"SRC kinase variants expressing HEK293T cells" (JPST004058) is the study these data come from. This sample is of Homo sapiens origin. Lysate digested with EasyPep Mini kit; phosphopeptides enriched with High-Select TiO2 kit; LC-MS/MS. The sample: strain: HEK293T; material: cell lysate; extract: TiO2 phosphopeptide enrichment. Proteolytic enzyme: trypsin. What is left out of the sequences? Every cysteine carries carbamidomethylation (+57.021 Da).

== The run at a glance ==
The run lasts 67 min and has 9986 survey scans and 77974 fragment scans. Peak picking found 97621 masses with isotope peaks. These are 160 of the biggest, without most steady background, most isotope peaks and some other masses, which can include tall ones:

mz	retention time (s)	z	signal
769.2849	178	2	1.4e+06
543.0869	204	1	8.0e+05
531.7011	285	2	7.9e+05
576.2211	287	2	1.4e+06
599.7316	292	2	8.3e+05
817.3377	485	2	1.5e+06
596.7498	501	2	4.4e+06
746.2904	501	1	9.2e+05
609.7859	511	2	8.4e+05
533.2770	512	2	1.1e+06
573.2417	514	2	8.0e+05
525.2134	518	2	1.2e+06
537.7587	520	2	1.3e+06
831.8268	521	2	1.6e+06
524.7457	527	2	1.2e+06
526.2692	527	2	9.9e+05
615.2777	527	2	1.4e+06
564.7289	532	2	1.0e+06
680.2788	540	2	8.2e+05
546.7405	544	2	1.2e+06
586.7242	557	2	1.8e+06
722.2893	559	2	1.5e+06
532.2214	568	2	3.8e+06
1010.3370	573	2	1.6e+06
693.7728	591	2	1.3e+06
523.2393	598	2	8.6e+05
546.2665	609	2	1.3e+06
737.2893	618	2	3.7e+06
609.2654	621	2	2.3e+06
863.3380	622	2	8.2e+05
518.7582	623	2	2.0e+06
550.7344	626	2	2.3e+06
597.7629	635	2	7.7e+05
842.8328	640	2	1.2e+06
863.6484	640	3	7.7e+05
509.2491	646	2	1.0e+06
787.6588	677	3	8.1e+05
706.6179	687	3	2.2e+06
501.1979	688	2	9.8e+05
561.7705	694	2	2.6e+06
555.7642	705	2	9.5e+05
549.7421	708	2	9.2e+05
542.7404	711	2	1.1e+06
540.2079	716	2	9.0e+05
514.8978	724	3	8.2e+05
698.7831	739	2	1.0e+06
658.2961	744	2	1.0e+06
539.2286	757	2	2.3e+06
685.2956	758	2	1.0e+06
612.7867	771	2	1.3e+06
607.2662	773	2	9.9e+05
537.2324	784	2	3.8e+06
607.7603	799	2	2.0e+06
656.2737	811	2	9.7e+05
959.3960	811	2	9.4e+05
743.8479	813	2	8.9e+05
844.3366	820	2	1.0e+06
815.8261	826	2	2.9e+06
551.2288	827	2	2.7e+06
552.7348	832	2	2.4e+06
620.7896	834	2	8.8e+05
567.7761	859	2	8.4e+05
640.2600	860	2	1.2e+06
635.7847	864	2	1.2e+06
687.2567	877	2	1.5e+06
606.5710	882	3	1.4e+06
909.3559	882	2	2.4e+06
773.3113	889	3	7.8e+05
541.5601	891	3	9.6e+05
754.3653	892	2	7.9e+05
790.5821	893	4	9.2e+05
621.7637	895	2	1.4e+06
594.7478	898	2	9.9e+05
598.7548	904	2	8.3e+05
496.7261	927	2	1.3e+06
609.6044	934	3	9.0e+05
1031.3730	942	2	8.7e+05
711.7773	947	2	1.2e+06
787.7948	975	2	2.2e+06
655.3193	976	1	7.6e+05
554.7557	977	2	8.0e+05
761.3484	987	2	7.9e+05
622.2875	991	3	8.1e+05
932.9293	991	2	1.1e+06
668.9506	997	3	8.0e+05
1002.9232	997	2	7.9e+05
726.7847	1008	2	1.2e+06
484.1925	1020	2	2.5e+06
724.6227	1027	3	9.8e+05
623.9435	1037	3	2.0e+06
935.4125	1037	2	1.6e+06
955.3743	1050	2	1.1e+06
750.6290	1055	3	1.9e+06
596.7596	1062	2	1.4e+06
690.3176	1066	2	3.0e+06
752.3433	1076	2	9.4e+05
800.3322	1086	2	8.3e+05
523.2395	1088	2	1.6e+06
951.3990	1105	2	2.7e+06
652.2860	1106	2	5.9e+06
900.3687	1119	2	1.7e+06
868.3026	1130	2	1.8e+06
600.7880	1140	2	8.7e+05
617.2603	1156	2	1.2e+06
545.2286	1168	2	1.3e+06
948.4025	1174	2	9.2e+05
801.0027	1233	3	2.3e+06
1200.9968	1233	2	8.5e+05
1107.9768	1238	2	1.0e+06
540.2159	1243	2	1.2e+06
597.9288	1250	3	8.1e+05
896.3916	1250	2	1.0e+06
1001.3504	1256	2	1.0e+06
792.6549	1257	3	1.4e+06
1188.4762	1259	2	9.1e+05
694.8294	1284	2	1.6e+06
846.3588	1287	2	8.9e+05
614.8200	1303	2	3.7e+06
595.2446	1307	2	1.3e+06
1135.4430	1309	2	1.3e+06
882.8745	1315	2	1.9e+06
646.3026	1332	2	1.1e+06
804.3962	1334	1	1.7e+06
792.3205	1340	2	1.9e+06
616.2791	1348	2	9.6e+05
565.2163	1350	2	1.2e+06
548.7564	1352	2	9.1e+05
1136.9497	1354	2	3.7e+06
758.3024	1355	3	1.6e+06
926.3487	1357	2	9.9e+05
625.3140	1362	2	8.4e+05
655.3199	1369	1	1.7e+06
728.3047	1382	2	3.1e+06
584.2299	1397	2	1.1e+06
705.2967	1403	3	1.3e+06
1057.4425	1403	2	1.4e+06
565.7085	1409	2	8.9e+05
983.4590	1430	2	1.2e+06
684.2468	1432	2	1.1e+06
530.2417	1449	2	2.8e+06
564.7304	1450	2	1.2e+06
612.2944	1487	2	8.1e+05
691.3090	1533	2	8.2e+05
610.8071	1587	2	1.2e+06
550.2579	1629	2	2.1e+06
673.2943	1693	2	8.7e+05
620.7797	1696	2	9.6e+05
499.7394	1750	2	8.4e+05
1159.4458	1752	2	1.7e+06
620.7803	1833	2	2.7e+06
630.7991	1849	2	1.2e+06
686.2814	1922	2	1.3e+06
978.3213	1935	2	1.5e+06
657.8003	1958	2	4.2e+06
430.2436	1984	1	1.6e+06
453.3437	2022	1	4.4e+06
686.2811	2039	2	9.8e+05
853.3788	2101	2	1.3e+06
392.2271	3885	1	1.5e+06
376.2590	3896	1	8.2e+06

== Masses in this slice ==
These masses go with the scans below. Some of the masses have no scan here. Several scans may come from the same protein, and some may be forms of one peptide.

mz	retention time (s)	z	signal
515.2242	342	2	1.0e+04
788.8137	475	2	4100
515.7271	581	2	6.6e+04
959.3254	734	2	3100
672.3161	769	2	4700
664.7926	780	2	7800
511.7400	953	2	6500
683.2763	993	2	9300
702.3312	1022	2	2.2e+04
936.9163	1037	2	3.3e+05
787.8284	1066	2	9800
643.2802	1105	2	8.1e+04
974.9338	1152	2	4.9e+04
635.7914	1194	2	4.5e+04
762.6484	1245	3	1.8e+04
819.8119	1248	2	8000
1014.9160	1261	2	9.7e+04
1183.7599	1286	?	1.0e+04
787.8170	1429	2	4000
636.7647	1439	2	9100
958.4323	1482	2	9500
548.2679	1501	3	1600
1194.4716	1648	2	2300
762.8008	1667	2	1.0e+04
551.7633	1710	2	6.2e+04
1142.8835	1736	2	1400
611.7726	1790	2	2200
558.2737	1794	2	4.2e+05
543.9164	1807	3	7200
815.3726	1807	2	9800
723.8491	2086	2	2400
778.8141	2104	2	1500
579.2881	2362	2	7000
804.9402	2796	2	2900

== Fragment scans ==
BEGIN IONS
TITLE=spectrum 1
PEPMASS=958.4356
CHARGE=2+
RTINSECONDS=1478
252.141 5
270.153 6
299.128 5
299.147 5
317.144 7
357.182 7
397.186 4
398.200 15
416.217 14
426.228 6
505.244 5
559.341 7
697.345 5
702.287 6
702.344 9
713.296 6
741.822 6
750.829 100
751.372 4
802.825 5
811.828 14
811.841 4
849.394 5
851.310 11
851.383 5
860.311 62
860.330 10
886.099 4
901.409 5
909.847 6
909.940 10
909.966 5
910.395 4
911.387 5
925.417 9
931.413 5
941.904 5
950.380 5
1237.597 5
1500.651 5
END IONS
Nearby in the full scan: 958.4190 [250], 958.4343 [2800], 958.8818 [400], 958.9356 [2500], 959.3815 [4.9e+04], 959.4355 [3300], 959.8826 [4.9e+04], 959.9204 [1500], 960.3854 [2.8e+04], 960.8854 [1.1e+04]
Top hit: SQTVPS(ph)PTINNSGQYSR
Match probability: 0.35
Other possibilities: SQTVPSPT(ph)INNSGQYSR (0.10); SQTVPSPTINNSGQY(ph)SR (0.05)
Same sequence; the site is what is uncertain.
From: Chromodomain-helicase-DNA-binding protein 7 (CHD7, Q9P2D1), if the peptide is right
Ions assigned, assuming the first:
y8+: 925.417
y13+: 1500.651
y13++: 750.829
b3+: 317.144
b4+: 416.217
y13-H2O++: 741.822
y14-H3PO4++: 751.372
b4-H2O+: 398.200

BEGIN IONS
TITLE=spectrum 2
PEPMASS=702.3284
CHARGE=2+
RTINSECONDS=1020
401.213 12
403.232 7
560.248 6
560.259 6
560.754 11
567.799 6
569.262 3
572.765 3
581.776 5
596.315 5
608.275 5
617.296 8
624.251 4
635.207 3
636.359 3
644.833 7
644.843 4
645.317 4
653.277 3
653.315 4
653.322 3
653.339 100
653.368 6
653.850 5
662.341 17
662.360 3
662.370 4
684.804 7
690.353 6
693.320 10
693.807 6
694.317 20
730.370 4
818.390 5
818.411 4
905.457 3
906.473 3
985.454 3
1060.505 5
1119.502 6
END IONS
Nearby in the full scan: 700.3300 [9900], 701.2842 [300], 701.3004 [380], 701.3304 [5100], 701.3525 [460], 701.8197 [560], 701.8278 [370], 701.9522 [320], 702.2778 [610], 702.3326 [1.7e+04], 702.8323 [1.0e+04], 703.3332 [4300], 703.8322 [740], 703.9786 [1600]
Top hit: NGLPGSRPGS(ph)PER
Match probability: 0.75
Other possibilities: NGLPGS(ph)RPGSPER (0.15)
Same sequence; the site is what is uncertain.
From: Histone acetyltransferase KAT5 (KAT5, Q92993)
Ions assigned, assuming the first:
y3+: 401.213
y10+: 1119.502
y10++: 560.248
y11-H3PO4++: 567.799
y11-NH3++: 608.275
y12-H3PO4++: 596.315
b9-H2O+: 818.411
b10-H3PO4+: 905.457
parent-H3PO4++: 653.339
parent-H2O++: 693.320
parent-NH3++: 693.807

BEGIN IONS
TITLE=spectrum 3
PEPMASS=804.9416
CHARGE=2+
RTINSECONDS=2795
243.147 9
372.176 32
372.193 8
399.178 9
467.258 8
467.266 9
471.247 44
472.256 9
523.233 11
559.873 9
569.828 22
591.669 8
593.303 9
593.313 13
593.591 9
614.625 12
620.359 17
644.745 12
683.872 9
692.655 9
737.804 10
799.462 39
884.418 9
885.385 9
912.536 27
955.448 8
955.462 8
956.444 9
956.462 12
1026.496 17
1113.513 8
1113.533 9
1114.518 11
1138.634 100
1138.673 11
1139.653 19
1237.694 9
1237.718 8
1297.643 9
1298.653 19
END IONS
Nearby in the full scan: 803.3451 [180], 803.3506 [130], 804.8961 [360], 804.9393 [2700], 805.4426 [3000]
Top hit: IEEVPELPLVVEDK
Match probability: 0.90
From: Large ribosomal subunit protein uL4 (RPL4, P36578)
Ions assigned:
y7+: 799.462
y8+: 912.536
y10+: 1138.634
y10++: 569.828
y11+: 1237.694
y12++: 683.872
b3+: 372.176
b4+: 471.247

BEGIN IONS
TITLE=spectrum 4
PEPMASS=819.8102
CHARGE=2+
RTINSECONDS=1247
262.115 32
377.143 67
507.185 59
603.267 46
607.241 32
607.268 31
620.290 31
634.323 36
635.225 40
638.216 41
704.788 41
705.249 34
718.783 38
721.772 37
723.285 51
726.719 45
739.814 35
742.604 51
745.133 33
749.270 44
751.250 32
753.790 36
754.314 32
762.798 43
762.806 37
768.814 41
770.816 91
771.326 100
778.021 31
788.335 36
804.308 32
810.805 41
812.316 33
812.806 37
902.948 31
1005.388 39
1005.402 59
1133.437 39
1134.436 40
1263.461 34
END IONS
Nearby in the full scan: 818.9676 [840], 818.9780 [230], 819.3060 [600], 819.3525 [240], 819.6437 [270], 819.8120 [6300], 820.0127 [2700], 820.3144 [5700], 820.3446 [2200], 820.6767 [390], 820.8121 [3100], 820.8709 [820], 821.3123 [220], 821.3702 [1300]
Top hit: NFDEESNAS(ph)MSTAR
Match probability: 0.45
Other possibilities: NFDEESNASMS(ph)TAR (0.30); NFDEESNASMST(ph)AR (0.10)
Same sequence; the site is what is uncertain.
From: Chromodomain-helicase-DNA-binding protein 7 (CHD7, Q9P2D1)
Ions assigned, assuming the first:
y10+: 1133.437
y13++: 762.798
b2+: 262.115
b3+: 377.143
b5+: 635.225
y13-H2O++: 753.790
b6-NH3+: 705.249
parent-H3PO4++: 770.816
parent-H2O++: 810.805
y10+ M+1: 1134.436

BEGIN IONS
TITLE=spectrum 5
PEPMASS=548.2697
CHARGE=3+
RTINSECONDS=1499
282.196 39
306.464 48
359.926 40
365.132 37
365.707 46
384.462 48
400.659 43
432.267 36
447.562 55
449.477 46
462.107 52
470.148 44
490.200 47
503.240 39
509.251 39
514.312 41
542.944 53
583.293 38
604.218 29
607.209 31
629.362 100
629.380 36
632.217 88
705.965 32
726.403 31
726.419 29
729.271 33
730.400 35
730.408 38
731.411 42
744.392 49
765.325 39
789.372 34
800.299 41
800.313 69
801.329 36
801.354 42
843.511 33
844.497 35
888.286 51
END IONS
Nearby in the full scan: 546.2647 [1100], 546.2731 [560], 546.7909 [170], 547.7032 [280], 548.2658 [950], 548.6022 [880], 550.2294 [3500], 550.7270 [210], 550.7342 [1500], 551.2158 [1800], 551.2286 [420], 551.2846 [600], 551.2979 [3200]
Top hit: PY(ph)QYPALTPEQKK
Match probability: 0.60
Other possibilities: PYQY(ph)PALTPEQKK (0.30)
Same sequence; the site is what is uncertain.
From: Fructose-bisphosphate aldolase A (ALDOA, P04075)
Ions assigned, assuming the first:
y5+: 629.362
y6+: 730.408
y6++: 365.707
b4+: 632.217
b5+: 729.271
b6+: 800.299
a4+: 604.218

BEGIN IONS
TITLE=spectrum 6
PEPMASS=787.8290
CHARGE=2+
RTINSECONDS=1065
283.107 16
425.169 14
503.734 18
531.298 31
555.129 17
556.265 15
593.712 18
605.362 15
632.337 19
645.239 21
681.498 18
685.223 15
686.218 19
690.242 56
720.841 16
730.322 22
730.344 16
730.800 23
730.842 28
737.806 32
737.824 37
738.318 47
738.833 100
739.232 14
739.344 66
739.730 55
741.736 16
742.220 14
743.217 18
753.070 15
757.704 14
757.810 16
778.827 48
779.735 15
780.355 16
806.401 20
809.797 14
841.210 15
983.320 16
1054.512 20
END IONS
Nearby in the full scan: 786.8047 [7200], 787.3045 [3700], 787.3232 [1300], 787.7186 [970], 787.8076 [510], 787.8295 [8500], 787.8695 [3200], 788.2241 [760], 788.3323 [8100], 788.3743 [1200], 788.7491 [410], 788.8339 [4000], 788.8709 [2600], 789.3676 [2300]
Top hit: HS(ph)SETFSSTPSATR
Match probability: 0.55
Other possibilities: HSS(ph)ETFSSTPSATR (0.30)
Same sequence; the site is what is uncertain.
From: Insulin receptor substrate 1 (IRS1, P35568)
Ions assigned, assuming the first:
y5+: 531.298
y6+: 632.337
y8+: 806.401
y10+: 1054.512
parent-H3PO4++: 738.833
parent-H2O++: 778.827

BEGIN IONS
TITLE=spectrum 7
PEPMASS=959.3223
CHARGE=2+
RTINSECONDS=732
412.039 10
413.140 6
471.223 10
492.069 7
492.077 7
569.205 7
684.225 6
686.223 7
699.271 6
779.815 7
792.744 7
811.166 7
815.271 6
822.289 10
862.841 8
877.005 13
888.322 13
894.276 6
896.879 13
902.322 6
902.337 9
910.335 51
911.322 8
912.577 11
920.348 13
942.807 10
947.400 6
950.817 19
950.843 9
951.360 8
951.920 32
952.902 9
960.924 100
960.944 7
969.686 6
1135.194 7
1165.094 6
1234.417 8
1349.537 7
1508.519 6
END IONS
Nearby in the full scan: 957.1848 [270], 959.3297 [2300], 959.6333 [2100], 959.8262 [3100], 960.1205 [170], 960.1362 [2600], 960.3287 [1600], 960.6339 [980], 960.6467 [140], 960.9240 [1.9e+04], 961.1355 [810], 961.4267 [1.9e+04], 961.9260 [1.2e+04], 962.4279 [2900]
Top hit: KSDAS(ph)DMNSDTS(ph)PSCR
Match probability: 0.25
Other possibilities: KS(ph)DASDMNSDTS(ph)PSCR (0.25); KSDAS(ph)DMNSDTSPS(ph)CR (0.10); KS(ph)DASDMNSDTSPS(ph)CR (0.10)
Same sequence; the site is what is uncertain.
From: Proline and serine-rich protein 2 (PROSER2, Q86WR7), if the peptide is right
Ions assigned, assuming the first:
y5+: 686.223
y7+: 902.322
y10+: 1234.417
b5+: 569.205
b6+: 684.225
b7+: 815.271
b5-H3PO4+: 471.223
parent-H3PO4++: 910.335
parent-NH3++: 950.817

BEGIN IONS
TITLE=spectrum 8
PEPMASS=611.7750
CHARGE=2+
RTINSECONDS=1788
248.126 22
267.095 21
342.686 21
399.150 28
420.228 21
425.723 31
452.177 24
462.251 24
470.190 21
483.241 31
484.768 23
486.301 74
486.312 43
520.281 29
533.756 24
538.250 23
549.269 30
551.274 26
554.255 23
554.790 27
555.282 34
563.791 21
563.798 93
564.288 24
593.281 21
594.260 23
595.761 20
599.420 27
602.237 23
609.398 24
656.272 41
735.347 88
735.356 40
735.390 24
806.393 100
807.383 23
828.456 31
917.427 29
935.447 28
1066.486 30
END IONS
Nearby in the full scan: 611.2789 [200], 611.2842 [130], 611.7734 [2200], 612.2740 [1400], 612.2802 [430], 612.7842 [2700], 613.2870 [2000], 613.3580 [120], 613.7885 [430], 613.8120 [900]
Top hit: EGTEAWEAAMK
Match probability: 0.99
From: Cytoplasmic dynein 1 heavy chain 1 (DYNC1H1, Q14204)
Ions assigned:
y4+: 420.228
y5+: 549.269
y6+: 735.347
y7+: 806.393
y8+: 935.447
y8-H2O+: 917.427
y10-H2O++: 538.250
b4-H2O+: 399.150
b5-H2O+: 470.190
b6-H2O+: 656.272

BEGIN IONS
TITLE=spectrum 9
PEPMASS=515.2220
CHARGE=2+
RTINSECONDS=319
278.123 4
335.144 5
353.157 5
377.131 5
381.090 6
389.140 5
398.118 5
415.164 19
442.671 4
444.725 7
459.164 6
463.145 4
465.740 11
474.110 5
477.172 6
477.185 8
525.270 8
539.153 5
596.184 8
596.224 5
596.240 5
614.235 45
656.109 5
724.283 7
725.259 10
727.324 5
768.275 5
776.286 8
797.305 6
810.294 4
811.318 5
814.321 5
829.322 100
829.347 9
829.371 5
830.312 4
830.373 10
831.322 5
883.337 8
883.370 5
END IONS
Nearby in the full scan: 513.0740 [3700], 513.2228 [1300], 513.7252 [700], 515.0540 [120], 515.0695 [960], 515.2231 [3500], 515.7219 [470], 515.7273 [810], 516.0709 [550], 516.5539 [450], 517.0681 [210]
Top hit: SISQHY(ph)SK
Match probability: 0.95
From: RNA polymerase II-associated factor 1 homolog (PAF1, Q8N7H5)
Ions assigned:
y3+: 477.172
y4+: 614.235
y6+: 829.322
y6++: 415.164
b7+: 883.337
y3-H2O+: 459.164
y4-H2O+: 596.224
y5-H2O+: 724.283
y5-NH3+: 725.259
y6-H2O+: 811.318
int. SQH-H2O: 335.144
int. SQH: 353.157
int. SQHY(ph): 596.184

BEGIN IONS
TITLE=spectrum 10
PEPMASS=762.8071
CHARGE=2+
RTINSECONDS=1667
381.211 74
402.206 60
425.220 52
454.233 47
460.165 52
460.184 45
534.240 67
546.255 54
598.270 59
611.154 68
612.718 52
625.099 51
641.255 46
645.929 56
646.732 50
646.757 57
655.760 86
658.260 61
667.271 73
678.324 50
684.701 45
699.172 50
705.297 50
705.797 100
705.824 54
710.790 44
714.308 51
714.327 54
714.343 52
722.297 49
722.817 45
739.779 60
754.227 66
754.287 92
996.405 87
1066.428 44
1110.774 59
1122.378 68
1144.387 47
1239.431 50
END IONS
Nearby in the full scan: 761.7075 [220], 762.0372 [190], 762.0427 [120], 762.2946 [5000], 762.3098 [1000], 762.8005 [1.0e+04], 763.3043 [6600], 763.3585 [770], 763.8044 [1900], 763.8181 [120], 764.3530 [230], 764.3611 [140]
Top hit: DVDEAHY(ph)AYSFK
Match probability: 0.80
Other possibilities: DVDEAHYAY(ph)SFK (0.10)
Same sequence; the site is what is uncertain.
From: Transcription elongation factor SPT6 (SUPT6H, Q7KZ85)
Ions assigned, assuming the first:
y3+: 381.211
y8+: 1066.428
y10++: 655.760
y11++: 705.297
b6+: 667.271
b9+: 1144.387
y10-H2O++: 646.757
parent-NH3++: 754.287

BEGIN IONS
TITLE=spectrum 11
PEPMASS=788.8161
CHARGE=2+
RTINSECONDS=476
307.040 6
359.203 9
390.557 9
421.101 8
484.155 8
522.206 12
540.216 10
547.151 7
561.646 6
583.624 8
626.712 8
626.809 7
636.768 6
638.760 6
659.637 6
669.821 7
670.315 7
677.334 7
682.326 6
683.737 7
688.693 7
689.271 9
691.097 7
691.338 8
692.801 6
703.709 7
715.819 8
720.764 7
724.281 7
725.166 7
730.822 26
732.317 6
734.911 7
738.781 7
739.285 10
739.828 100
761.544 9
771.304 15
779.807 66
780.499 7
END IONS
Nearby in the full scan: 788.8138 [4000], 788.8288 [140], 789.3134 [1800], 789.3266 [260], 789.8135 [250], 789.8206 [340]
Top hit: ERPS(ph)SREDT(ph)PSR
Match probability: 0.50
Other possibilities: ERPSS(ph)REDT(ph)PSR (0.25); ERPS(ph)SREDTPS(ph)R (0.05)
Same sequence; the site is what is uncertain.
From: Tight junction protein 2 (TJP2, Q9UDY2)
Ions assigned, assuming the first:
y3+: 359.203
y4+: 540.216
y11++: 724.281
y4-H2O+: 522.206
parent-H3PO4++: 739.828
parent-H2O++: 779.807

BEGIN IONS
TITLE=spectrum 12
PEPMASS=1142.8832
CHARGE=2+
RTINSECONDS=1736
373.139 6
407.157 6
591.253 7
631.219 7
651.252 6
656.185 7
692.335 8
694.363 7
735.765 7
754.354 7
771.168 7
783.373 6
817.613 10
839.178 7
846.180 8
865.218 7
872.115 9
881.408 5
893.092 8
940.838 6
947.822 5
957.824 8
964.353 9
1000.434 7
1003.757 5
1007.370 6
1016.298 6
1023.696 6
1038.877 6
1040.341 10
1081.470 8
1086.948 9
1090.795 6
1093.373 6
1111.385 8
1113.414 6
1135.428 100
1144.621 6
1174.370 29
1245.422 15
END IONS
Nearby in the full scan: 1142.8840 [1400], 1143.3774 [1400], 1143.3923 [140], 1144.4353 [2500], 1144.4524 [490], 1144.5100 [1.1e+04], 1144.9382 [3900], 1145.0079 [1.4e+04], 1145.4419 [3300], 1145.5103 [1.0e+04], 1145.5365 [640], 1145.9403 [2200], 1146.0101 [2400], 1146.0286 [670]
Top hit: DQEEEMDYAPDDVY(ph)DY(ph)K
Match probability: 0.90
From: RNA polymerase II-associated factor 1 homolog (PAF1, Q8N7H5)
Ions assigned:
y8+: 1174.370
y9+: 1245.422
b3+: 373.139
b5+: 631.219
b8+: 1040.341
b9+: 1111.385
y14-H2O++: 947.822
b9-H2O+: 1093.373

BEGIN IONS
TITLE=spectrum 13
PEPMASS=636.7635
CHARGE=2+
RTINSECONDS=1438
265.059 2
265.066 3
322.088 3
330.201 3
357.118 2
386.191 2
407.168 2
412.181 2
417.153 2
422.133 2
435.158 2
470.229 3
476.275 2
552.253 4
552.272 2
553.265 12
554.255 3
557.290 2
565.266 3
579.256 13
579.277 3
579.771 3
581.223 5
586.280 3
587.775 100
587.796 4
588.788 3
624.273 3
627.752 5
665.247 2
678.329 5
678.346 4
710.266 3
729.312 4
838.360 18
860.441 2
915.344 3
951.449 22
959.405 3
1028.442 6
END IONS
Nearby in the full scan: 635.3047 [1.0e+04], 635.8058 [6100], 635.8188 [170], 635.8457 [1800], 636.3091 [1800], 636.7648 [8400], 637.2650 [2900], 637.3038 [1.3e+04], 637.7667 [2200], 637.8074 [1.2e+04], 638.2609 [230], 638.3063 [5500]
Top hit: S(ph)PGLCSDSLEK
Match probability: 0.99
From: Zinc finger protein 318 (ZNF318, Q5VUA4)
Ions assigned:
y4+: 476.275
y6+: 678.329
y7+: 838.360
y8+: 951.449
y10++: 553.265
b2+: 265.059
b4+: 435.158
b4-H2O+: 417.153
b10-H3PO4+: 1028.442
a4+: 407.168
parent-H3PO4++: 587.775
parent-H2O++: 627.752

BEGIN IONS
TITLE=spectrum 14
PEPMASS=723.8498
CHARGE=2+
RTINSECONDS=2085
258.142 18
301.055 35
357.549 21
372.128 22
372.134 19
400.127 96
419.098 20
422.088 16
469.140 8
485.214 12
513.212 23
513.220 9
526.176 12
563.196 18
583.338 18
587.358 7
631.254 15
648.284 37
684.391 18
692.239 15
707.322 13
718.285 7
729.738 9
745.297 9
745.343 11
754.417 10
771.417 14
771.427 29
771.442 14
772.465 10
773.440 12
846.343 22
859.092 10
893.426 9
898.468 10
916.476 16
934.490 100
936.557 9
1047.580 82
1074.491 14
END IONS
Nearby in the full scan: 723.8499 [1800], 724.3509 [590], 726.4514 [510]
Top hit: Y(ph)GVIYSTPLPEK
Match probability: 0.99
From: Krueppel-like factor 3 (KLF3, P57682)
Ions assigned:
y5+: 583.338
y6+: 684.391
y7+: 771.427
y8+: 934.490
y9+: 1047.580
b2+: 301.055
b3+: 400.127
b4+: 513.212
b9+: 1074.491
y2-H2O+: 258.142
y8-H2O+: 916.476
b6-H2O+: 745.297
b7-H2O+: 846.343
a3+: 372.134
a4+: 485.214

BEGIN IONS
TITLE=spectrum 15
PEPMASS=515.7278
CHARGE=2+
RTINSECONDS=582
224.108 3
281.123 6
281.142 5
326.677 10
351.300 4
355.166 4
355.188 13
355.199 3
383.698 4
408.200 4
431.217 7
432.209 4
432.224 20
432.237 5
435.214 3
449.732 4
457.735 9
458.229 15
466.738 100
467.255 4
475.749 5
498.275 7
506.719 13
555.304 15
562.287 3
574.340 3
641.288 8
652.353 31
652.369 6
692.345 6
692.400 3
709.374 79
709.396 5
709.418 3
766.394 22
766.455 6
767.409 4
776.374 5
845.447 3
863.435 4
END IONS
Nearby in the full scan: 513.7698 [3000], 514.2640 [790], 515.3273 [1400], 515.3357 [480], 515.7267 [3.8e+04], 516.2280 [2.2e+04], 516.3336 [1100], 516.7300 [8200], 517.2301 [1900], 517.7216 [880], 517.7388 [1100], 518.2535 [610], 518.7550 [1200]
Top hit: S(ph)PGGPGSHVR
Match probability: 0.99
From: Tripartite motif-containing protein 3 (TRIM3, O75382)
Ions assigned:
y4+: 498.275
y5+: 555.304
y6+: 652.353
y6++: 326.677
y7+: 709.374
y7++: 355.188
y8+: 766.394
y8++: 383.698
y9+: 863.435
y9++: 432.224
y7-NH3+: 692.345
y9-H2O+: 845.447
b4-H3PO4+: 281.123
parent-H3PO4++: 466.738
parent-H2O++: 506.719

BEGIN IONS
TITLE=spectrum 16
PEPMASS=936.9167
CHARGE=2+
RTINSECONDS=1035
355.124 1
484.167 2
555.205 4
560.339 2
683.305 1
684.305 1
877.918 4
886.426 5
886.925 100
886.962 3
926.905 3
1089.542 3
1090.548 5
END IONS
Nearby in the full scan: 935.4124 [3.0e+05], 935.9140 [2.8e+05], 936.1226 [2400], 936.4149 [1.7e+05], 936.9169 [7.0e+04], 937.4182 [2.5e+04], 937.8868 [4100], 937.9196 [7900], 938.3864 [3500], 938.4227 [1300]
Top hit: HS(ph)CSTKTQSSLDADKK
Match probability: 0.15
Other possibilities: HSCS(ph)TKTQSSLDADKK (0.15); HSCSTKTQS(ph)SLDADKK (0.10); HSCSTKTQSS(ph)LDADKK (0.10)
Same sequence; the site is what is uncertain.
From: Suppressor of cytokine signaling 5 (SOCS5, O75159), if the peptide is right
Ions assigned, assuming the first:
b5-H3PO4+: 555.205
b6-H3PO4+: 683.305

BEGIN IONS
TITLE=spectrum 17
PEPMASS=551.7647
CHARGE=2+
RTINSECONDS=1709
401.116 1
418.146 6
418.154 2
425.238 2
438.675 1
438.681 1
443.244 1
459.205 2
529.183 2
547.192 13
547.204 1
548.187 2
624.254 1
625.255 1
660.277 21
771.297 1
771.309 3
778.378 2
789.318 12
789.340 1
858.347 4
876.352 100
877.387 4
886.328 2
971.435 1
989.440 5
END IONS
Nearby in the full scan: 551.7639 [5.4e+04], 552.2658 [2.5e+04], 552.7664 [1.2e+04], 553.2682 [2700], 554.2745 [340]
Top hit: LISEIEY(ph)R
Match probability: 0.99
From: Palladin (PALLD, Q8WX93)
Ions assigned:
y2+: 418.146
y3+: 547.192
y4+: 660.277
y5+: 789.318
y6+: 876.352
y6++: 438.681
y7+: 989.440
b4+: 443.244
y3-H2O+: 529.183
y5-H2O+: 771.309
y6-H2O+: 858.347
y7-H2O+: 971.435
b4-H2O+: 425.238

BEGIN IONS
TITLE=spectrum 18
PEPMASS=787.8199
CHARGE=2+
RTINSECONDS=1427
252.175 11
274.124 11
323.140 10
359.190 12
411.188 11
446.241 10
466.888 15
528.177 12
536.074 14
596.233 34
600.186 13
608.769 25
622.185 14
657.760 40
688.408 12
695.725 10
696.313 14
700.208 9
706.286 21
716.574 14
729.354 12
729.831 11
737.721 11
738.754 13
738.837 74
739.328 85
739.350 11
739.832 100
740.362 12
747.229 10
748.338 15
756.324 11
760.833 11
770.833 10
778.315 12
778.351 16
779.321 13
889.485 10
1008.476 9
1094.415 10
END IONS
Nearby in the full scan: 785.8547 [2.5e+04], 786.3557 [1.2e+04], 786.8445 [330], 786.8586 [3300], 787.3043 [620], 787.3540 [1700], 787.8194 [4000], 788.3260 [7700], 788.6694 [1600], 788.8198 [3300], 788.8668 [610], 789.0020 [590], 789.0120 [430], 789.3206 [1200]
Top hit: YPSFGDASS(ph)HPSSR
Match probability: 0.40
Other possibilities: YPSFGDAS(ph)SHPSSR (0.35); YPS(ph)FGDASSHPSSR (0.05)
Same sequence; the site is what is uncertain.
From: Fibroblast growth factor receptor substrate 2 (FRS2, Q8WU20), if the peptide is right
Ions assigned, assuming the first:
y4+: 446.241
y12++: 657.760
y13++: 706.286
y7-H3PO4+: 739.350
y12-H3PO4++: 608.769
parent-H3PO4++: 738.837

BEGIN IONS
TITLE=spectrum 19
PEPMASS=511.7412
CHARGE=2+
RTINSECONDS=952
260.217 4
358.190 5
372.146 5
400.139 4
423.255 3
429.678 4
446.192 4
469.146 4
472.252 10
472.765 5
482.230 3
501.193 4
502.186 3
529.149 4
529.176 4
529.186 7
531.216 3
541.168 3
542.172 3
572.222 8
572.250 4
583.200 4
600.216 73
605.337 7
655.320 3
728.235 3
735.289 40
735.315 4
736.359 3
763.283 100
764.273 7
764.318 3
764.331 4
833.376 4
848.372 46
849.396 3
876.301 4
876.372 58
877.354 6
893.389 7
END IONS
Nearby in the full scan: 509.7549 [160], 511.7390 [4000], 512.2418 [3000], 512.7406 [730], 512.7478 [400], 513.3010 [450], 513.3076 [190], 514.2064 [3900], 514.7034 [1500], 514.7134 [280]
Top hit: Y(ph)REAYLK
Match probability: 0.95
From: KRR1 small subunit processome component homolog (KRR1, Q13601)
Ions assigned:
y3+: 423.255
b2+: 400.139
b3+: 529.176
b4+: 600.216
b5+: 763.283
b6+: 876.372
y5-H2O+: 605.337
b4-NH3+: 583.200
b6-H2O++: 429.678
a2+: 372.146
a3+: 501.193
a4+: 572.222
a5+: 735.289
a6+: 848.372

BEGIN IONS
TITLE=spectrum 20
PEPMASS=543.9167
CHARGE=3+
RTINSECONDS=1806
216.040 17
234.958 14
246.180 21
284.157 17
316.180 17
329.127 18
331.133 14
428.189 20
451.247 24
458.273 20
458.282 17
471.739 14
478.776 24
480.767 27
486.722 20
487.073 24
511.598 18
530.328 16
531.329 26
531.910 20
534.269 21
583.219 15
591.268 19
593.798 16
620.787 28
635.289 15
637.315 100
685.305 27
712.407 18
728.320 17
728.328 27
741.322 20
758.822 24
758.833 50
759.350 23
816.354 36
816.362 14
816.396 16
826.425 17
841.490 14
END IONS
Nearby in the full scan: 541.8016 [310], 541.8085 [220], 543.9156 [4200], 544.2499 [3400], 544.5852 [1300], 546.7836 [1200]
Top hit: LY(ph)STIRPY(ph)LESK
Match probability: 0.85
From: RRP12-like protein (RRP12, Q5JTH9)
Ions assigned:
y6+: 816.354
y9++: 593.798
y10++: 637.315
y11++: 758.833
y8-H2O++: 534.269
a2+: 329.127
int. STIR: 458.273
int. PY(ph)LE: 583.219

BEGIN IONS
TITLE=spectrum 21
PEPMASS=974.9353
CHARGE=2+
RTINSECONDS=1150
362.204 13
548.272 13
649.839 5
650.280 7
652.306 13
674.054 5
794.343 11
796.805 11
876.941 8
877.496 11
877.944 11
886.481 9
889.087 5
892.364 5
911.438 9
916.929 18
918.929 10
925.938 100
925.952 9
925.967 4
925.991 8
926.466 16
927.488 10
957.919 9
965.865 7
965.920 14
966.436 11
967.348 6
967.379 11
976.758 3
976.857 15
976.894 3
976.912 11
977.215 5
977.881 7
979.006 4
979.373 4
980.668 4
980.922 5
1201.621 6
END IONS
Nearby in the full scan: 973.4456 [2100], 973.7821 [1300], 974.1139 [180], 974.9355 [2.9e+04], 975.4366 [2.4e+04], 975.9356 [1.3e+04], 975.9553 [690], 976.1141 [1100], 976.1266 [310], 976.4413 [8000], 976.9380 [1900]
Top hit: TRS(ph)RS(ph)PESQVIGENTK
Match probability: 0.35
Other possibilities: T(ph)RSRS(ph)PESQVIGENTK (0.15); TRSRS(ph)PES(ph)QVIGENTK (0.05)
Same sequence; the site is what is uncertain.
From: Isoform 2 of Zinc finger Ran-binding domain-containing protein 2 (ZRANB2, O95218-2), if the peptide is right
Ions assigned, assuming the first:
y3+: 362.204
y5+: 548.272
y11+: 1201.621
b13++: 794.343
b5-H3PO4+: 650.280
b11-H3PO4++: 652.306
parent-H3PO4++: 925.938
parent-H2O++: 965.920

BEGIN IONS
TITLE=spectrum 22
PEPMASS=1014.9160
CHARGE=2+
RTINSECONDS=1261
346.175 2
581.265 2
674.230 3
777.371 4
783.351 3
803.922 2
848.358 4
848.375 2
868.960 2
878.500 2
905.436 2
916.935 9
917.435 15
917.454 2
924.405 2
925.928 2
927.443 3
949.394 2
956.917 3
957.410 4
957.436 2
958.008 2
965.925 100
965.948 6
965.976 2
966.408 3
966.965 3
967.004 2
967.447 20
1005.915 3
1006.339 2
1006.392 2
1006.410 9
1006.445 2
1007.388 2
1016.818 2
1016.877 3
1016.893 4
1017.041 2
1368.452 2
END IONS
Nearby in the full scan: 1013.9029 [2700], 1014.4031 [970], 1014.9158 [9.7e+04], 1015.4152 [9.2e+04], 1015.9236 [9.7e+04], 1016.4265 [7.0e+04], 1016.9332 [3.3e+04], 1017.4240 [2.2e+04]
Top hit: unidentified

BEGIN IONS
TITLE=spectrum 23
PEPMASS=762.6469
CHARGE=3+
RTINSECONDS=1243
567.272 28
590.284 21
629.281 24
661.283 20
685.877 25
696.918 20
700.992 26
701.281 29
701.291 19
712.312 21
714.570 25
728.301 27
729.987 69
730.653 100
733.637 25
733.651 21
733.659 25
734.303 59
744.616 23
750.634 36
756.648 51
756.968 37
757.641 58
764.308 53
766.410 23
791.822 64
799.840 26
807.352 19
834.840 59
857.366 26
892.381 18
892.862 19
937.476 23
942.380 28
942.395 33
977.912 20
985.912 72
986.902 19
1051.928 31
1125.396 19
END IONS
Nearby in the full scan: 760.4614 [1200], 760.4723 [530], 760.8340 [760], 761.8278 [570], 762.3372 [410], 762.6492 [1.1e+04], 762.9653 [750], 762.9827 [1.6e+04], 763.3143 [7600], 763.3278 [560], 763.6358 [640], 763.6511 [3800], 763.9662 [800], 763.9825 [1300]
Top hit: SPMSTNSSVHTGS(ph)DVEQDAEK
Match probability: 0.40
Other possibilities: SPMSTNSSVHT(ph)GSDVEQDAEK (0.10); SPMSTNSS(ph)VHTGSDVEQDAEK (0.05)
Same sequence; the site is what is uncertain.
From: MYND-type zinc finger-containing chromatin reader ZMYND8 (ZMYND8, Q9ULU4), if the peptide is right
Ions assigned, assuming the first:
y5+: 590.284
y15++: 834.840
y17++: 942.380
y18++: 985.912
y19+++: 701.281
y20+++: 733.637
b16-H3PO4++: 799.840
parent-H3PO4+++: 729.987
parent-H2O+++: 756.648
parent-NH3+++: 756.968

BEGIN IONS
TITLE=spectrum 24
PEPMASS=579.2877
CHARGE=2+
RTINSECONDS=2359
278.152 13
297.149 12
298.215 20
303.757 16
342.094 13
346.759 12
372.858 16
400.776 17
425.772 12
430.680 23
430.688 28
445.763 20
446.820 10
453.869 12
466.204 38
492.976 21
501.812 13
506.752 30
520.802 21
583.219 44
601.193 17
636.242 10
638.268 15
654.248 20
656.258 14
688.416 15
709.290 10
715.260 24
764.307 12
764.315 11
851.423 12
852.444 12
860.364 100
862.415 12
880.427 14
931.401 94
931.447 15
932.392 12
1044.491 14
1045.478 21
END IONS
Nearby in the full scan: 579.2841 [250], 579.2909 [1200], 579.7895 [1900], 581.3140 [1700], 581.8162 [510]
Top hit: ILAPY(ph)LEMK
Match probability: 0.98
From: THO complex subunit 1 (THOC1, Q96FV9)
Ions assigned:
y2+: 278.152
y6+: 860.364
y6++: 430.688
y7+: 931.401
y7++: 466.204
y8+: 1044.491
b3+: 298.215
b7+: 880.427
b7-H2O+: 862.415
int. PY(ph)LE: 583.219

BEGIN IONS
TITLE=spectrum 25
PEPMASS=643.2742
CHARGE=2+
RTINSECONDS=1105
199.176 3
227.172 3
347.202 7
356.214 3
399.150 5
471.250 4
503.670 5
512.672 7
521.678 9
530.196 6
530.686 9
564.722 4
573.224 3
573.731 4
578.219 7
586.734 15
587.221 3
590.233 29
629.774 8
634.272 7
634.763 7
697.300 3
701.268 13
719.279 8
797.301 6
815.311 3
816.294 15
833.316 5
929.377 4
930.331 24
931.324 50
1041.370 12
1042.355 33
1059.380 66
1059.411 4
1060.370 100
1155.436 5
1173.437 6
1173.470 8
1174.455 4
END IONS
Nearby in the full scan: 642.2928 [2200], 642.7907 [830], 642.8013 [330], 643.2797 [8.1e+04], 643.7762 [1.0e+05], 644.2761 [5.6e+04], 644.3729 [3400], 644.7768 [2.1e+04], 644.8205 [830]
Top hit: IIET(ph)PPHRY(ph)
Match probability: 0.90
From: Calsyntenin-3 (CLSTN3, Q9BQT9)
Ions assigned:
y6+: 930.331
y7+: 1059.380
y7++: 530.196
y8++: 586.734
b2+: 227.172
b3+: 356.214
y7-H2O+: 1041.370
y7-NH3+: 1042.355
y7-NH3++: 521.678
y8-NH3+: 1155.436
y8-NH3++: 578.219
parent-H2O++: 634.272
parent-NH3++: 634.763

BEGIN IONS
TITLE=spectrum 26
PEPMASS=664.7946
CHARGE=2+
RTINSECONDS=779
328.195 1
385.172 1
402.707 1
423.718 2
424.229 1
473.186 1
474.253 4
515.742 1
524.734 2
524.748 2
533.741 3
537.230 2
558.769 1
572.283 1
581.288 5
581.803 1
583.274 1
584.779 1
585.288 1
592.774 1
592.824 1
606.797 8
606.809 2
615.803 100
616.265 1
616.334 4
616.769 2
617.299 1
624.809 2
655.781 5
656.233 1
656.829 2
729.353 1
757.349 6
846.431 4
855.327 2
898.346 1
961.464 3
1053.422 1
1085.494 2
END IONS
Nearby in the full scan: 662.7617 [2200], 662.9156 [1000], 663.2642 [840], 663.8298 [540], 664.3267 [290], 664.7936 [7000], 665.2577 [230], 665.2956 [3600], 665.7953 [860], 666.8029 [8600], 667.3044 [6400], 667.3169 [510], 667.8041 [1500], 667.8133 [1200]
Top hit: S(ph)LSDSREPTEK
Match probability: 0.75
Other possibilities: SLS(ph)DSREPTEK (0.20)
Same sequence; the site is what is uncertain.
From: Zinc finger protein 318 (ZNF318, Q5VUA4)
Ions assigned, assuming the first:
y4+: 474.253
y7+: 846.431
y7++: 423.718
y8+: 961.464
y9++: 524.748
y10++: 581.288
b7+: 855.327
b9+: 1053.422
y5-H2O+: 585.288
y9-H2O++: 515.742
y10-H2O++: 572.283
b4-H3PO4+: 385.172
b7-H3PO4+: 757.349
parent-H3PO4++: 615.803
parent-H2O++: 655.781

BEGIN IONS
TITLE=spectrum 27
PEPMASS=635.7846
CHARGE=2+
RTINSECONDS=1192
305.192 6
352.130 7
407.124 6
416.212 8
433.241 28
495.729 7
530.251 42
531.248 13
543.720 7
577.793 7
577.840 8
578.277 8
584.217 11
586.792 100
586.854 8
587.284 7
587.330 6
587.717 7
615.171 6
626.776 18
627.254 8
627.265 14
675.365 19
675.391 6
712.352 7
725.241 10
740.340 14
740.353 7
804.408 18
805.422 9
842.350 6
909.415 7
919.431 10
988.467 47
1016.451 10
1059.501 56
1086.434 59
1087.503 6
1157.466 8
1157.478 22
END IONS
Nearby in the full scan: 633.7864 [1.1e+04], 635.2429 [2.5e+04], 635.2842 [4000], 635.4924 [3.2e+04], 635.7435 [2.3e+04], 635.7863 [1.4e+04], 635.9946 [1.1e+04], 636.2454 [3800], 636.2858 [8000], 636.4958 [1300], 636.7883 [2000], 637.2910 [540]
Top hit: IAS(ph)DEEIQGTK
Match probability: 0.99
From: Palladin (PALLD, Q8WX93)
Ions assigned:
y4+: 433.241
y6+: 675.365
y7+: 804.408
y8+: 919.431
y9+: 1086.434
y9++: 543.720
y10+: 1157.478
b3+: 352.130
b6+: 725.241
y4-NH3+: 416.212
y9-H3PO4+: 988.467
y10-H3PO4+: 1059.501
y10-H3PO4++: 530.251
b7-H3PO4+: 740.340
parent-H3PO4++: 586.792
parent-H2O++: 626.776
parent-NH3++: 627.265

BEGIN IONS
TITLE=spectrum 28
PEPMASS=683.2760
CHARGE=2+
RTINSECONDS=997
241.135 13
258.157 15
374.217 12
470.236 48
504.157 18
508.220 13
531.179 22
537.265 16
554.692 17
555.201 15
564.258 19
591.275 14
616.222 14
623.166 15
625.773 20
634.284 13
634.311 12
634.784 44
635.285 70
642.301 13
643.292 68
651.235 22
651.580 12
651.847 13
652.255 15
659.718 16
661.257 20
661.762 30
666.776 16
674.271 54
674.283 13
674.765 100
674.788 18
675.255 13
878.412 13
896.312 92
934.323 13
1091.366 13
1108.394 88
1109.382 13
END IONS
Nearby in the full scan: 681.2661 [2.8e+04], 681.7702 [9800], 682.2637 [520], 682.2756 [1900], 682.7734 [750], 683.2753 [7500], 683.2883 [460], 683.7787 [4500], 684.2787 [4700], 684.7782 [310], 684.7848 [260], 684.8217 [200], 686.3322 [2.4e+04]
Top hit: TRPDGNCFY(ph)R
Match probability: 0.60
From: Ubiquitin thioesterase OTUB1 (OTUB1, Q96FW1), if the peptide is right
Ions assigned:
y6+: 896.312
y8+: 1108.394
b2+: 258.157
b4+: 470.236
y8-NH3+: 1091.366
parent-H3PO4++: 634.284
parent-H2O++: 674.271
parent-NH3++: 674.765

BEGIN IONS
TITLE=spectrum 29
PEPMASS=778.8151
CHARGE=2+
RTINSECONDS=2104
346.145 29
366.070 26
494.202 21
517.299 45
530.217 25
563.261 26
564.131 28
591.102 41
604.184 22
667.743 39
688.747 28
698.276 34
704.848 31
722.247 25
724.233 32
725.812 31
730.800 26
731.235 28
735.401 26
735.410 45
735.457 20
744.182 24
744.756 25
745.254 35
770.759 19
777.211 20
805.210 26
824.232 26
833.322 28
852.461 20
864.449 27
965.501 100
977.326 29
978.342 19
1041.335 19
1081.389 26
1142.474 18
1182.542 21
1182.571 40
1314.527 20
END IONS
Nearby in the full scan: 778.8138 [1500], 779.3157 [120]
Top hit: MY(ph)GCTEAFLADAK
Match probability: 0.99
From: MYND-type zinc finger-containing chromatin reader ZMYND8 (ZMYND8, Q9ULU4)
Ions assigned:
y5+: 517.299
y7+: 735.401
y8+: 864.449
y9+: 965.501
y10++: 563.261
y11+: 1182.542

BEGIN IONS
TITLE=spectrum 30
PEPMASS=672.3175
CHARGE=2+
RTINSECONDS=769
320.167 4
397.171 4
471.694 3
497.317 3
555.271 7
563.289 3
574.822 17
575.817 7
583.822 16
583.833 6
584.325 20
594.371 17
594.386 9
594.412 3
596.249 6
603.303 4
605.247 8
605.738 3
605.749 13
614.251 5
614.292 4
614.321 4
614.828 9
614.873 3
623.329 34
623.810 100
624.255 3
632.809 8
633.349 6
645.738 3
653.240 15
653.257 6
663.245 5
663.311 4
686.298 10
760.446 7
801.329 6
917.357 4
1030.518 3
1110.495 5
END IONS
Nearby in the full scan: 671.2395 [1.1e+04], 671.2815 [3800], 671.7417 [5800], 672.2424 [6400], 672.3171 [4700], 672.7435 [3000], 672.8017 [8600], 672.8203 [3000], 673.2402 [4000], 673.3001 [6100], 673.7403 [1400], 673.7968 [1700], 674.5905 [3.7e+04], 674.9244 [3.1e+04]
Top hit: KSSENNGTLVS(ph)K
Match probability: 0.20
Other possibilities: KSS(ph)ENNGTLVSK (0.20); KSSENNGT(ph)LVSK (0.10); KS(ph)SENNGTLVSK (0.10)
Same sequence; the site is what is uncertain.
From: Lysine-specific demethylase 3A (KDM3A, Q9Y4C1), if the peptide is right
Ions assigned, assuming the first:
b10+: 1030.518
y10-H2O+: 1110.495
b8-NH3+: 801.329
parent-H3PO4++: 623.329
parent-H2O++: 663.311

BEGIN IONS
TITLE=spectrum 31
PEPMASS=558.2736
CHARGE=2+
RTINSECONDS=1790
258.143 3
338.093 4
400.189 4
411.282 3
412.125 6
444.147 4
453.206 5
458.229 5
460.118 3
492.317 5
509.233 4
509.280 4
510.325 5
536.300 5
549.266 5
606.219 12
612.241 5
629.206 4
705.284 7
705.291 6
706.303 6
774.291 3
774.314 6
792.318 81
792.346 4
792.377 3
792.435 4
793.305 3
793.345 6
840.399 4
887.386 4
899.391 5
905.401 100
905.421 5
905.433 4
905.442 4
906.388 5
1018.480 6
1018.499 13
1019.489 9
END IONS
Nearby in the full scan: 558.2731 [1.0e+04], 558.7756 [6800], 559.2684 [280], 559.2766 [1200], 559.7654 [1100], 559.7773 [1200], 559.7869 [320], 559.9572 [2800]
Top hit: PLISVY(ph)SEK
Match probability: 0.99
From: Large ribosomal subunit protein uL4 (RPL4, P36578)
Ions assigned:
y4+: 606.219
y5+: 705.284
y6+: 792.318
y7+: 905.401
y7++: 453.206
y8+: 1018.480
b5+: 510.325
b7+: 840.399
y2-H2O+: 258.143
y6-H2O+: 774.314
y7-H2O+: 887.386
b5-H2O+: 492.317
parent-H3PO4++: 509.280
parent-H2O++: 549.266

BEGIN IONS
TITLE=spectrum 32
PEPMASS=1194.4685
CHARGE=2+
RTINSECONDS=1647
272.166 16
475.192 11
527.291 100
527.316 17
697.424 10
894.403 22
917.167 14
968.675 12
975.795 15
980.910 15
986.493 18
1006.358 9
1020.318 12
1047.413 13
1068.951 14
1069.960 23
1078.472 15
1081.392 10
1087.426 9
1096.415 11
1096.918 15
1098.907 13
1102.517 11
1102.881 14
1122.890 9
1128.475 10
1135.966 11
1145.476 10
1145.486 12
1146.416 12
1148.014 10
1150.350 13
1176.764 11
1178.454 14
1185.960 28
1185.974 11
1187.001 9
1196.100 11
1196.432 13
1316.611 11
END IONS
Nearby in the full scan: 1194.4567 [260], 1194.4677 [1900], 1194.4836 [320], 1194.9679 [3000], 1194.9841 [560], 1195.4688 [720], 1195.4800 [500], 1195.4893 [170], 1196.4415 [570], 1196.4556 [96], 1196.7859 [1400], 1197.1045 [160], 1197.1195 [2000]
Top hit: SNCLGT(ph)DEDSQDSSDGIPSAPR
Match probability: 0.25
Other possibilities: S(ph)NCLGTDEDSQDSSDGIPSAPR (0.25); SNCLGTDEDS(ph)QDSSDGIPSAPR (0.05)
Same sequence; the site is what is uncertain.
From: Histone acetyltransferase KAT5 (KAT5, Q92993), if the peptide is right
Ions assigned, assuming the first:
y5+: 527.291
y10+: 986.493
y13+: 1316.611
b4+: 475.192
parent-H3PO4++: 1145.476
parent-NH3++: 1185.960

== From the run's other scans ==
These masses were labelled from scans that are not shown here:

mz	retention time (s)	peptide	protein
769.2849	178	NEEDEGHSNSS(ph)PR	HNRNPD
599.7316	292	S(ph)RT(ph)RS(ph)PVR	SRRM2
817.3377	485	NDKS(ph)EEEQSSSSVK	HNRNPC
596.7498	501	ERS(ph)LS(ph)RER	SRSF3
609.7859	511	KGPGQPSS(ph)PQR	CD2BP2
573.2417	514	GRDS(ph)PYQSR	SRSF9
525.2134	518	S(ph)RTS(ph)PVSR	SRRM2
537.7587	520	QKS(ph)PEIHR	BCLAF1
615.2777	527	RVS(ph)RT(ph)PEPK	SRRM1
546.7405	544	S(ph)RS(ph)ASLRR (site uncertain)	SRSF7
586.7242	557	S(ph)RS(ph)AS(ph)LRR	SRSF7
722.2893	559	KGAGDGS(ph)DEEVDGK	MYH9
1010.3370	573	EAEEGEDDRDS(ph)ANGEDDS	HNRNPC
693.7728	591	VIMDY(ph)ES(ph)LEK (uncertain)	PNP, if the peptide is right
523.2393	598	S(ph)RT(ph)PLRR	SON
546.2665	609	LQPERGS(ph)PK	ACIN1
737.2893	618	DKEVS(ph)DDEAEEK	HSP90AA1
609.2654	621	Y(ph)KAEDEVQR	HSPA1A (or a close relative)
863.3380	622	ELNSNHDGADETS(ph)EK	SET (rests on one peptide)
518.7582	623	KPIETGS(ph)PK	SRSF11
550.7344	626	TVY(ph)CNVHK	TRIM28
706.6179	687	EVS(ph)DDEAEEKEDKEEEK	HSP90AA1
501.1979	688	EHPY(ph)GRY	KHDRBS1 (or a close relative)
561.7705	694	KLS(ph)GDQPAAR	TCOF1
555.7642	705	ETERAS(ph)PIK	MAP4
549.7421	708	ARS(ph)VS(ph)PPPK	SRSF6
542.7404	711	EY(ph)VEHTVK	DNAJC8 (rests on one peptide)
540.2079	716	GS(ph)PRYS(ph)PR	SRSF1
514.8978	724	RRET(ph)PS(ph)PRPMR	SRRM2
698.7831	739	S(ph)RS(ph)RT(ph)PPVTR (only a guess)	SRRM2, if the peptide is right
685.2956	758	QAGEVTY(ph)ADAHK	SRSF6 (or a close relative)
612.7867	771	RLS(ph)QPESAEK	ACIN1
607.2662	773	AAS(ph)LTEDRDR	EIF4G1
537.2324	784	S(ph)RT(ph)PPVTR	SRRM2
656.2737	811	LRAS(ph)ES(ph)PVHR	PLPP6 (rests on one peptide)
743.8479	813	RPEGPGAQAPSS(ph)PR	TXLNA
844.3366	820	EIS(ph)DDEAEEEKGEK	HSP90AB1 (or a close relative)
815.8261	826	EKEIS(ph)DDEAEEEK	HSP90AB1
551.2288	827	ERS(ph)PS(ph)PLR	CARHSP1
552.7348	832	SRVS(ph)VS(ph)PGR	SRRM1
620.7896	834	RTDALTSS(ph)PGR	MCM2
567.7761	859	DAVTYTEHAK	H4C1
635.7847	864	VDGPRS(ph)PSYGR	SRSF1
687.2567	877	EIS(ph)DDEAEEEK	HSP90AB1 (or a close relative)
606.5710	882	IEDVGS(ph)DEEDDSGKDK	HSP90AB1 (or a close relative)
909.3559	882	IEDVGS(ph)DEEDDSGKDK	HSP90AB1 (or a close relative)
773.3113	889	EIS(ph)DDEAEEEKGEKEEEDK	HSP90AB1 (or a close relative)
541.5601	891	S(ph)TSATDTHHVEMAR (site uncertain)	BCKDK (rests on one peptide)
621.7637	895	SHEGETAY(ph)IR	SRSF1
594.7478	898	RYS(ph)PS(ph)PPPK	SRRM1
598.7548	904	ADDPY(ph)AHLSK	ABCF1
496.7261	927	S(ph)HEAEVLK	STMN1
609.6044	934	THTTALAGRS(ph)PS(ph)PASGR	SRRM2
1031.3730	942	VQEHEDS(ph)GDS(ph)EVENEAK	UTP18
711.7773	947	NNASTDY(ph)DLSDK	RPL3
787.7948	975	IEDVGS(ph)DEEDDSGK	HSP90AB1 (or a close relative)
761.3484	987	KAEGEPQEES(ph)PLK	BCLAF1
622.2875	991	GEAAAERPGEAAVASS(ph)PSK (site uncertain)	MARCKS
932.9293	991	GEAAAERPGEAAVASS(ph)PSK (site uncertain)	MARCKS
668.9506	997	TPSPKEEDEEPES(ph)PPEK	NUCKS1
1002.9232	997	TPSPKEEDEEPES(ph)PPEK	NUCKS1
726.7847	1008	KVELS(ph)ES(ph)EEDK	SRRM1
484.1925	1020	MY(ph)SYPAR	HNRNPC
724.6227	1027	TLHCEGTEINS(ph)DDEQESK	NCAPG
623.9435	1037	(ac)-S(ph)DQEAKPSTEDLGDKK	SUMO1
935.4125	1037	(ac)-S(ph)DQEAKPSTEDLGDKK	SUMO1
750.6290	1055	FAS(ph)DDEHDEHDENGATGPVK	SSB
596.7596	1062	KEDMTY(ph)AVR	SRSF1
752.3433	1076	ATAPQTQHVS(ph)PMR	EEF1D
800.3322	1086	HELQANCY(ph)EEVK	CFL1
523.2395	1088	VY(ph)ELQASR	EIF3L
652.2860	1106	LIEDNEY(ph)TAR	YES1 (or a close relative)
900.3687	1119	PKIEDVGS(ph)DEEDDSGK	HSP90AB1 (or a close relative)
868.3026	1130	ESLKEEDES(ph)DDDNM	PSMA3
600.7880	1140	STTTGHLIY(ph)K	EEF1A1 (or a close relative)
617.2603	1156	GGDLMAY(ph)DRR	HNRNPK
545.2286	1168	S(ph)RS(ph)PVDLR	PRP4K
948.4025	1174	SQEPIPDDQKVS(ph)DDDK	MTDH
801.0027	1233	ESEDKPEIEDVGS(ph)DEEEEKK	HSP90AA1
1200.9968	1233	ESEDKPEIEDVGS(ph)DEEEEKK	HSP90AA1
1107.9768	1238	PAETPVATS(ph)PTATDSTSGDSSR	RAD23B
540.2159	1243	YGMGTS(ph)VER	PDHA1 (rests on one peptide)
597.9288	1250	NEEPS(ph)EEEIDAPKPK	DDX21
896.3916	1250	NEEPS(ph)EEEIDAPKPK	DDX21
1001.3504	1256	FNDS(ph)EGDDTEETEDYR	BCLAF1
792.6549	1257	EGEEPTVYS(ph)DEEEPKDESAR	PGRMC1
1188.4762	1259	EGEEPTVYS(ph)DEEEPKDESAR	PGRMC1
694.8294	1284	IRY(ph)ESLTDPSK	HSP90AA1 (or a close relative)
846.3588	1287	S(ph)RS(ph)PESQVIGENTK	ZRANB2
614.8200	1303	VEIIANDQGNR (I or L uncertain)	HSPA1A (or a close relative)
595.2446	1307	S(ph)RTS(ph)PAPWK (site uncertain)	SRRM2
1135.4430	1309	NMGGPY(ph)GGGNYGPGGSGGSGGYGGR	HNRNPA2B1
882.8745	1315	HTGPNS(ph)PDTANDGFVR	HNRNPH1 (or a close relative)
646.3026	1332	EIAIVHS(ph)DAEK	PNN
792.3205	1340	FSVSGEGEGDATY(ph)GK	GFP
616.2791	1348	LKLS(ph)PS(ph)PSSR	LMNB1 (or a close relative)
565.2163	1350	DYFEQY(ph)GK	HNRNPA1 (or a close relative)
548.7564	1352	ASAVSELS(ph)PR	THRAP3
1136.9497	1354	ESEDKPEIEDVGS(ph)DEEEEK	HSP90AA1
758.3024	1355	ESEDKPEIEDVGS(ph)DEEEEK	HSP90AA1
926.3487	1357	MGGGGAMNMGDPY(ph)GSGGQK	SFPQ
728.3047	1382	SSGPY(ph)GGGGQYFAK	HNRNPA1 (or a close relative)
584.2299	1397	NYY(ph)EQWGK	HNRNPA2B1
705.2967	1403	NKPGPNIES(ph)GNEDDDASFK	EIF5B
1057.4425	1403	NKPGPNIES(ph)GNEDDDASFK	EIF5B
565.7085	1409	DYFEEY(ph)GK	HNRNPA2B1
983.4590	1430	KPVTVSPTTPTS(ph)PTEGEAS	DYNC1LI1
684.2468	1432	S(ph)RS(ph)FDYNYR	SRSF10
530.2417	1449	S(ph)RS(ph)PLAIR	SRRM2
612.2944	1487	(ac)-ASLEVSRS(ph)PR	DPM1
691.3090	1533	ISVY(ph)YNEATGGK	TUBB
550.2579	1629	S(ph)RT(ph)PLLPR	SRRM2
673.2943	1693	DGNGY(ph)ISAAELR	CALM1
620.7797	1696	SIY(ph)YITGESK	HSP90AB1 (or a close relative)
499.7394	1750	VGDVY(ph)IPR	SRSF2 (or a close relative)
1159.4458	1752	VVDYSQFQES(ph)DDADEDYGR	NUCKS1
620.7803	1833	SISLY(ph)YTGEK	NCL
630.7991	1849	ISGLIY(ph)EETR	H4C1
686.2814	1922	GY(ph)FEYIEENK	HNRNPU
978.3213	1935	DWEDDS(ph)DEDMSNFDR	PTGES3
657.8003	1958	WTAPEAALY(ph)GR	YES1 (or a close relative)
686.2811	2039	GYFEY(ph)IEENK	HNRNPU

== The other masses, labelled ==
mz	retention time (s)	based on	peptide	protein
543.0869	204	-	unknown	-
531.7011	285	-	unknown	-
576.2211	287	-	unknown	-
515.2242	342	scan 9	SISQHY(ph)SK	PAF1
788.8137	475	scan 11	ERPS(ph)SREDT(ph)PSR (site uncertain)	TJP2
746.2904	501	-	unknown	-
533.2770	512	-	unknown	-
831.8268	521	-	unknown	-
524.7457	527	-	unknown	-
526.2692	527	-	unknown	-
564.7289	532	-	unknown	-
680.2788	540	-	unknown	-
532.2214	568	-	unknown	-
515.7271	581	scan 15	S(ph)PGGPGSHVR	TRIM3
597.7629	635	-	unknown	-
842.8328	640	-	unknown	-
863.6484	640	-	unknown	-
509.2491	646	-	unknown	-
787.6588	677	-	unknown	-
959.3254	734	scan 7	KSDAS(ph)DMNSDTS(ph)PSCR (only a guess)	PROSER2, if the peptide is right
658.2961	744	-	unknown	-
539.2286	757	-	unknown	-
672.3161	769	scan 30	KSSENNGTLVS(ph)K (only a guess)	KDM3A, if the peptide is right
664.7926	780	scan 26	S(ph)LSDSREPTEK (site uncertain)	ZNF318
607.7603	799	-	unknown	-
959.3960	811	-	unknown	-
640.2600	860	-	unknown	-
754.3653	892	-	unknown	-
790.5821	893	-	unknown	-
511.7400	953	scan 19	Y(ph)REAYLK	KRR1
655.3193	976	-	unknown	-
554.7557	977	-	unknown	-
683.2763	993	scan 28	TRPDGNCFY(ph)R (uncertain)	OTUB1, if the peptide is right
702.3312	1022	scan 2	NGLPGSRPGS(ph)PER (site uncertain)	KAT5
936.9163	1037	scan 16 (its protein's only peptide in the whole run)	HS(ph)CSTKTQSSLDADKK (only a guess)	SOCS5, if the peptide is right (rests on one peptide)
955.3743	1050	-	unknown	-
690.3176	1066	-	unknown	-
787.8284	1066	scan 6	HS(ph)SETFSSTPSATR (site uncertain)	IRS1
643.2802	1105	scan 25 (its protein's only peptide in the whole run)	IIET(ph)PPHRY(ph)	CLSTN3 (rests on one peptide)
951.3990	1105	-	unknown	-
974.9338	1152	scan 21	TRS(ph)RS(ph)PESQVIGENTK (only a guess)	ZRANB2, if the peptide is right
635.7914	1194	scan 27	IAS(ph)DEEIQGTK	PALLD
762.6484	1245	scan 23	SPMSTNSSVHTGS(ph)DVEQDAEK (only a guess)	ZMYND8, if the peptide is right
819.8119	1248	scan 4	NFDEESNAS(ph)MSTAR (site uncertain)	CHD7
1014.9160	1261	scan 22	unknown	-
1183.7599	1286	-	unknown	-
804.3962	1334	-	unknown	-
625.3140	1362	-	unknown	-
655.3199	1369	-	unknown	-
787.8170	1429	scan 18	YPSFGDASS(ph)HPSSR (only a guess)	FRS2, if the peptide is right
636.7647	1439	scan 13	S(ph)PGLCSDSLEK	ZNF318
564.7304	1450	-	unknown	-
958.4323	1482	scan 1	SQTVPS(ph)PTINNSGQYSR (only a guess)	CHD7, if the peptide is right
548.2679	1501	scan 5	PY(ph)QYPALTPEQKK (site uncertain)	ALDOA
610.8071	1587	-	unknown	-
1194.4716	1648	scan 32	SNCLGT(ph)DEDSQDSSDGIPSAPR (only a guess)	KAT5, if the peptide is right
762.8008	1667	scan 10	DVDEAHY(ph)AYSFK (site uncertain)	SUPT6H
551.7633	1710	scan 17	LISEIEY(ph)R	PALLD
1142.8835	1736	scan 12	DQEEEMDYAPDDVY(ph)DY(ph)K	PAF1
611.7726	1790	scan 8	EGTEAWEAAMK	DYNC1H1
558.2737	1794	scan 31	PLISVY(ph)SEK	RPL4
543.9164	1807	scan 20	LY(ph)STIRPY(ph)LESK	RRP12
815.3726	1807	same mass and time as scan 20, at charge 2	LY(ph)STIRPY(ph)LESK	RRP12
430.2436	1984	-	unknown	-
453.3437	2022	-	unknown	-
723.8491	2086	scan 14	Y(ph)GVIYSTPLPEK	KLF3
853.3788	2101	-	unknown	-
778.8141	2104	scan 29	MY(ph)GCTEAFLADAK	ZMYND8
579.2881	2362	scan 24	ILAPY(ph)LEMK	THOC1
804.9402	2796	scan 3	IEEVPELPLVVEDK	RPL4
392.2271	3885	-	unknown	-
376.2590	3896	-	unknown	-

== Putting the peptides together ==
- Scans 3 and 31: 2 peptides of Large ribosomal subunit protein uL4 (RPL4, P36578). These scans cover residues 6-14 and 144-157 of its 427 residues.
- Scans 9 and 12: 2 peptides of RNA polymerase II-associated factor 1 homolog (PAF1, Q8N7H5). These scans cover residues 189-196 and 274-290 of its 531 residues.
- Scans 13 and 26: 2 peptides of Zinc finger protein 318 (ZNF318, Q5VUA4). These scans cover residues 136-146 and 991-1001 of its 2279 residues.
- Scans 17 and 27: 2 peptides of Palladin (PALLD, Q8WX93). These scans cover residues 891-901 and 968-975 of its 1383 residues.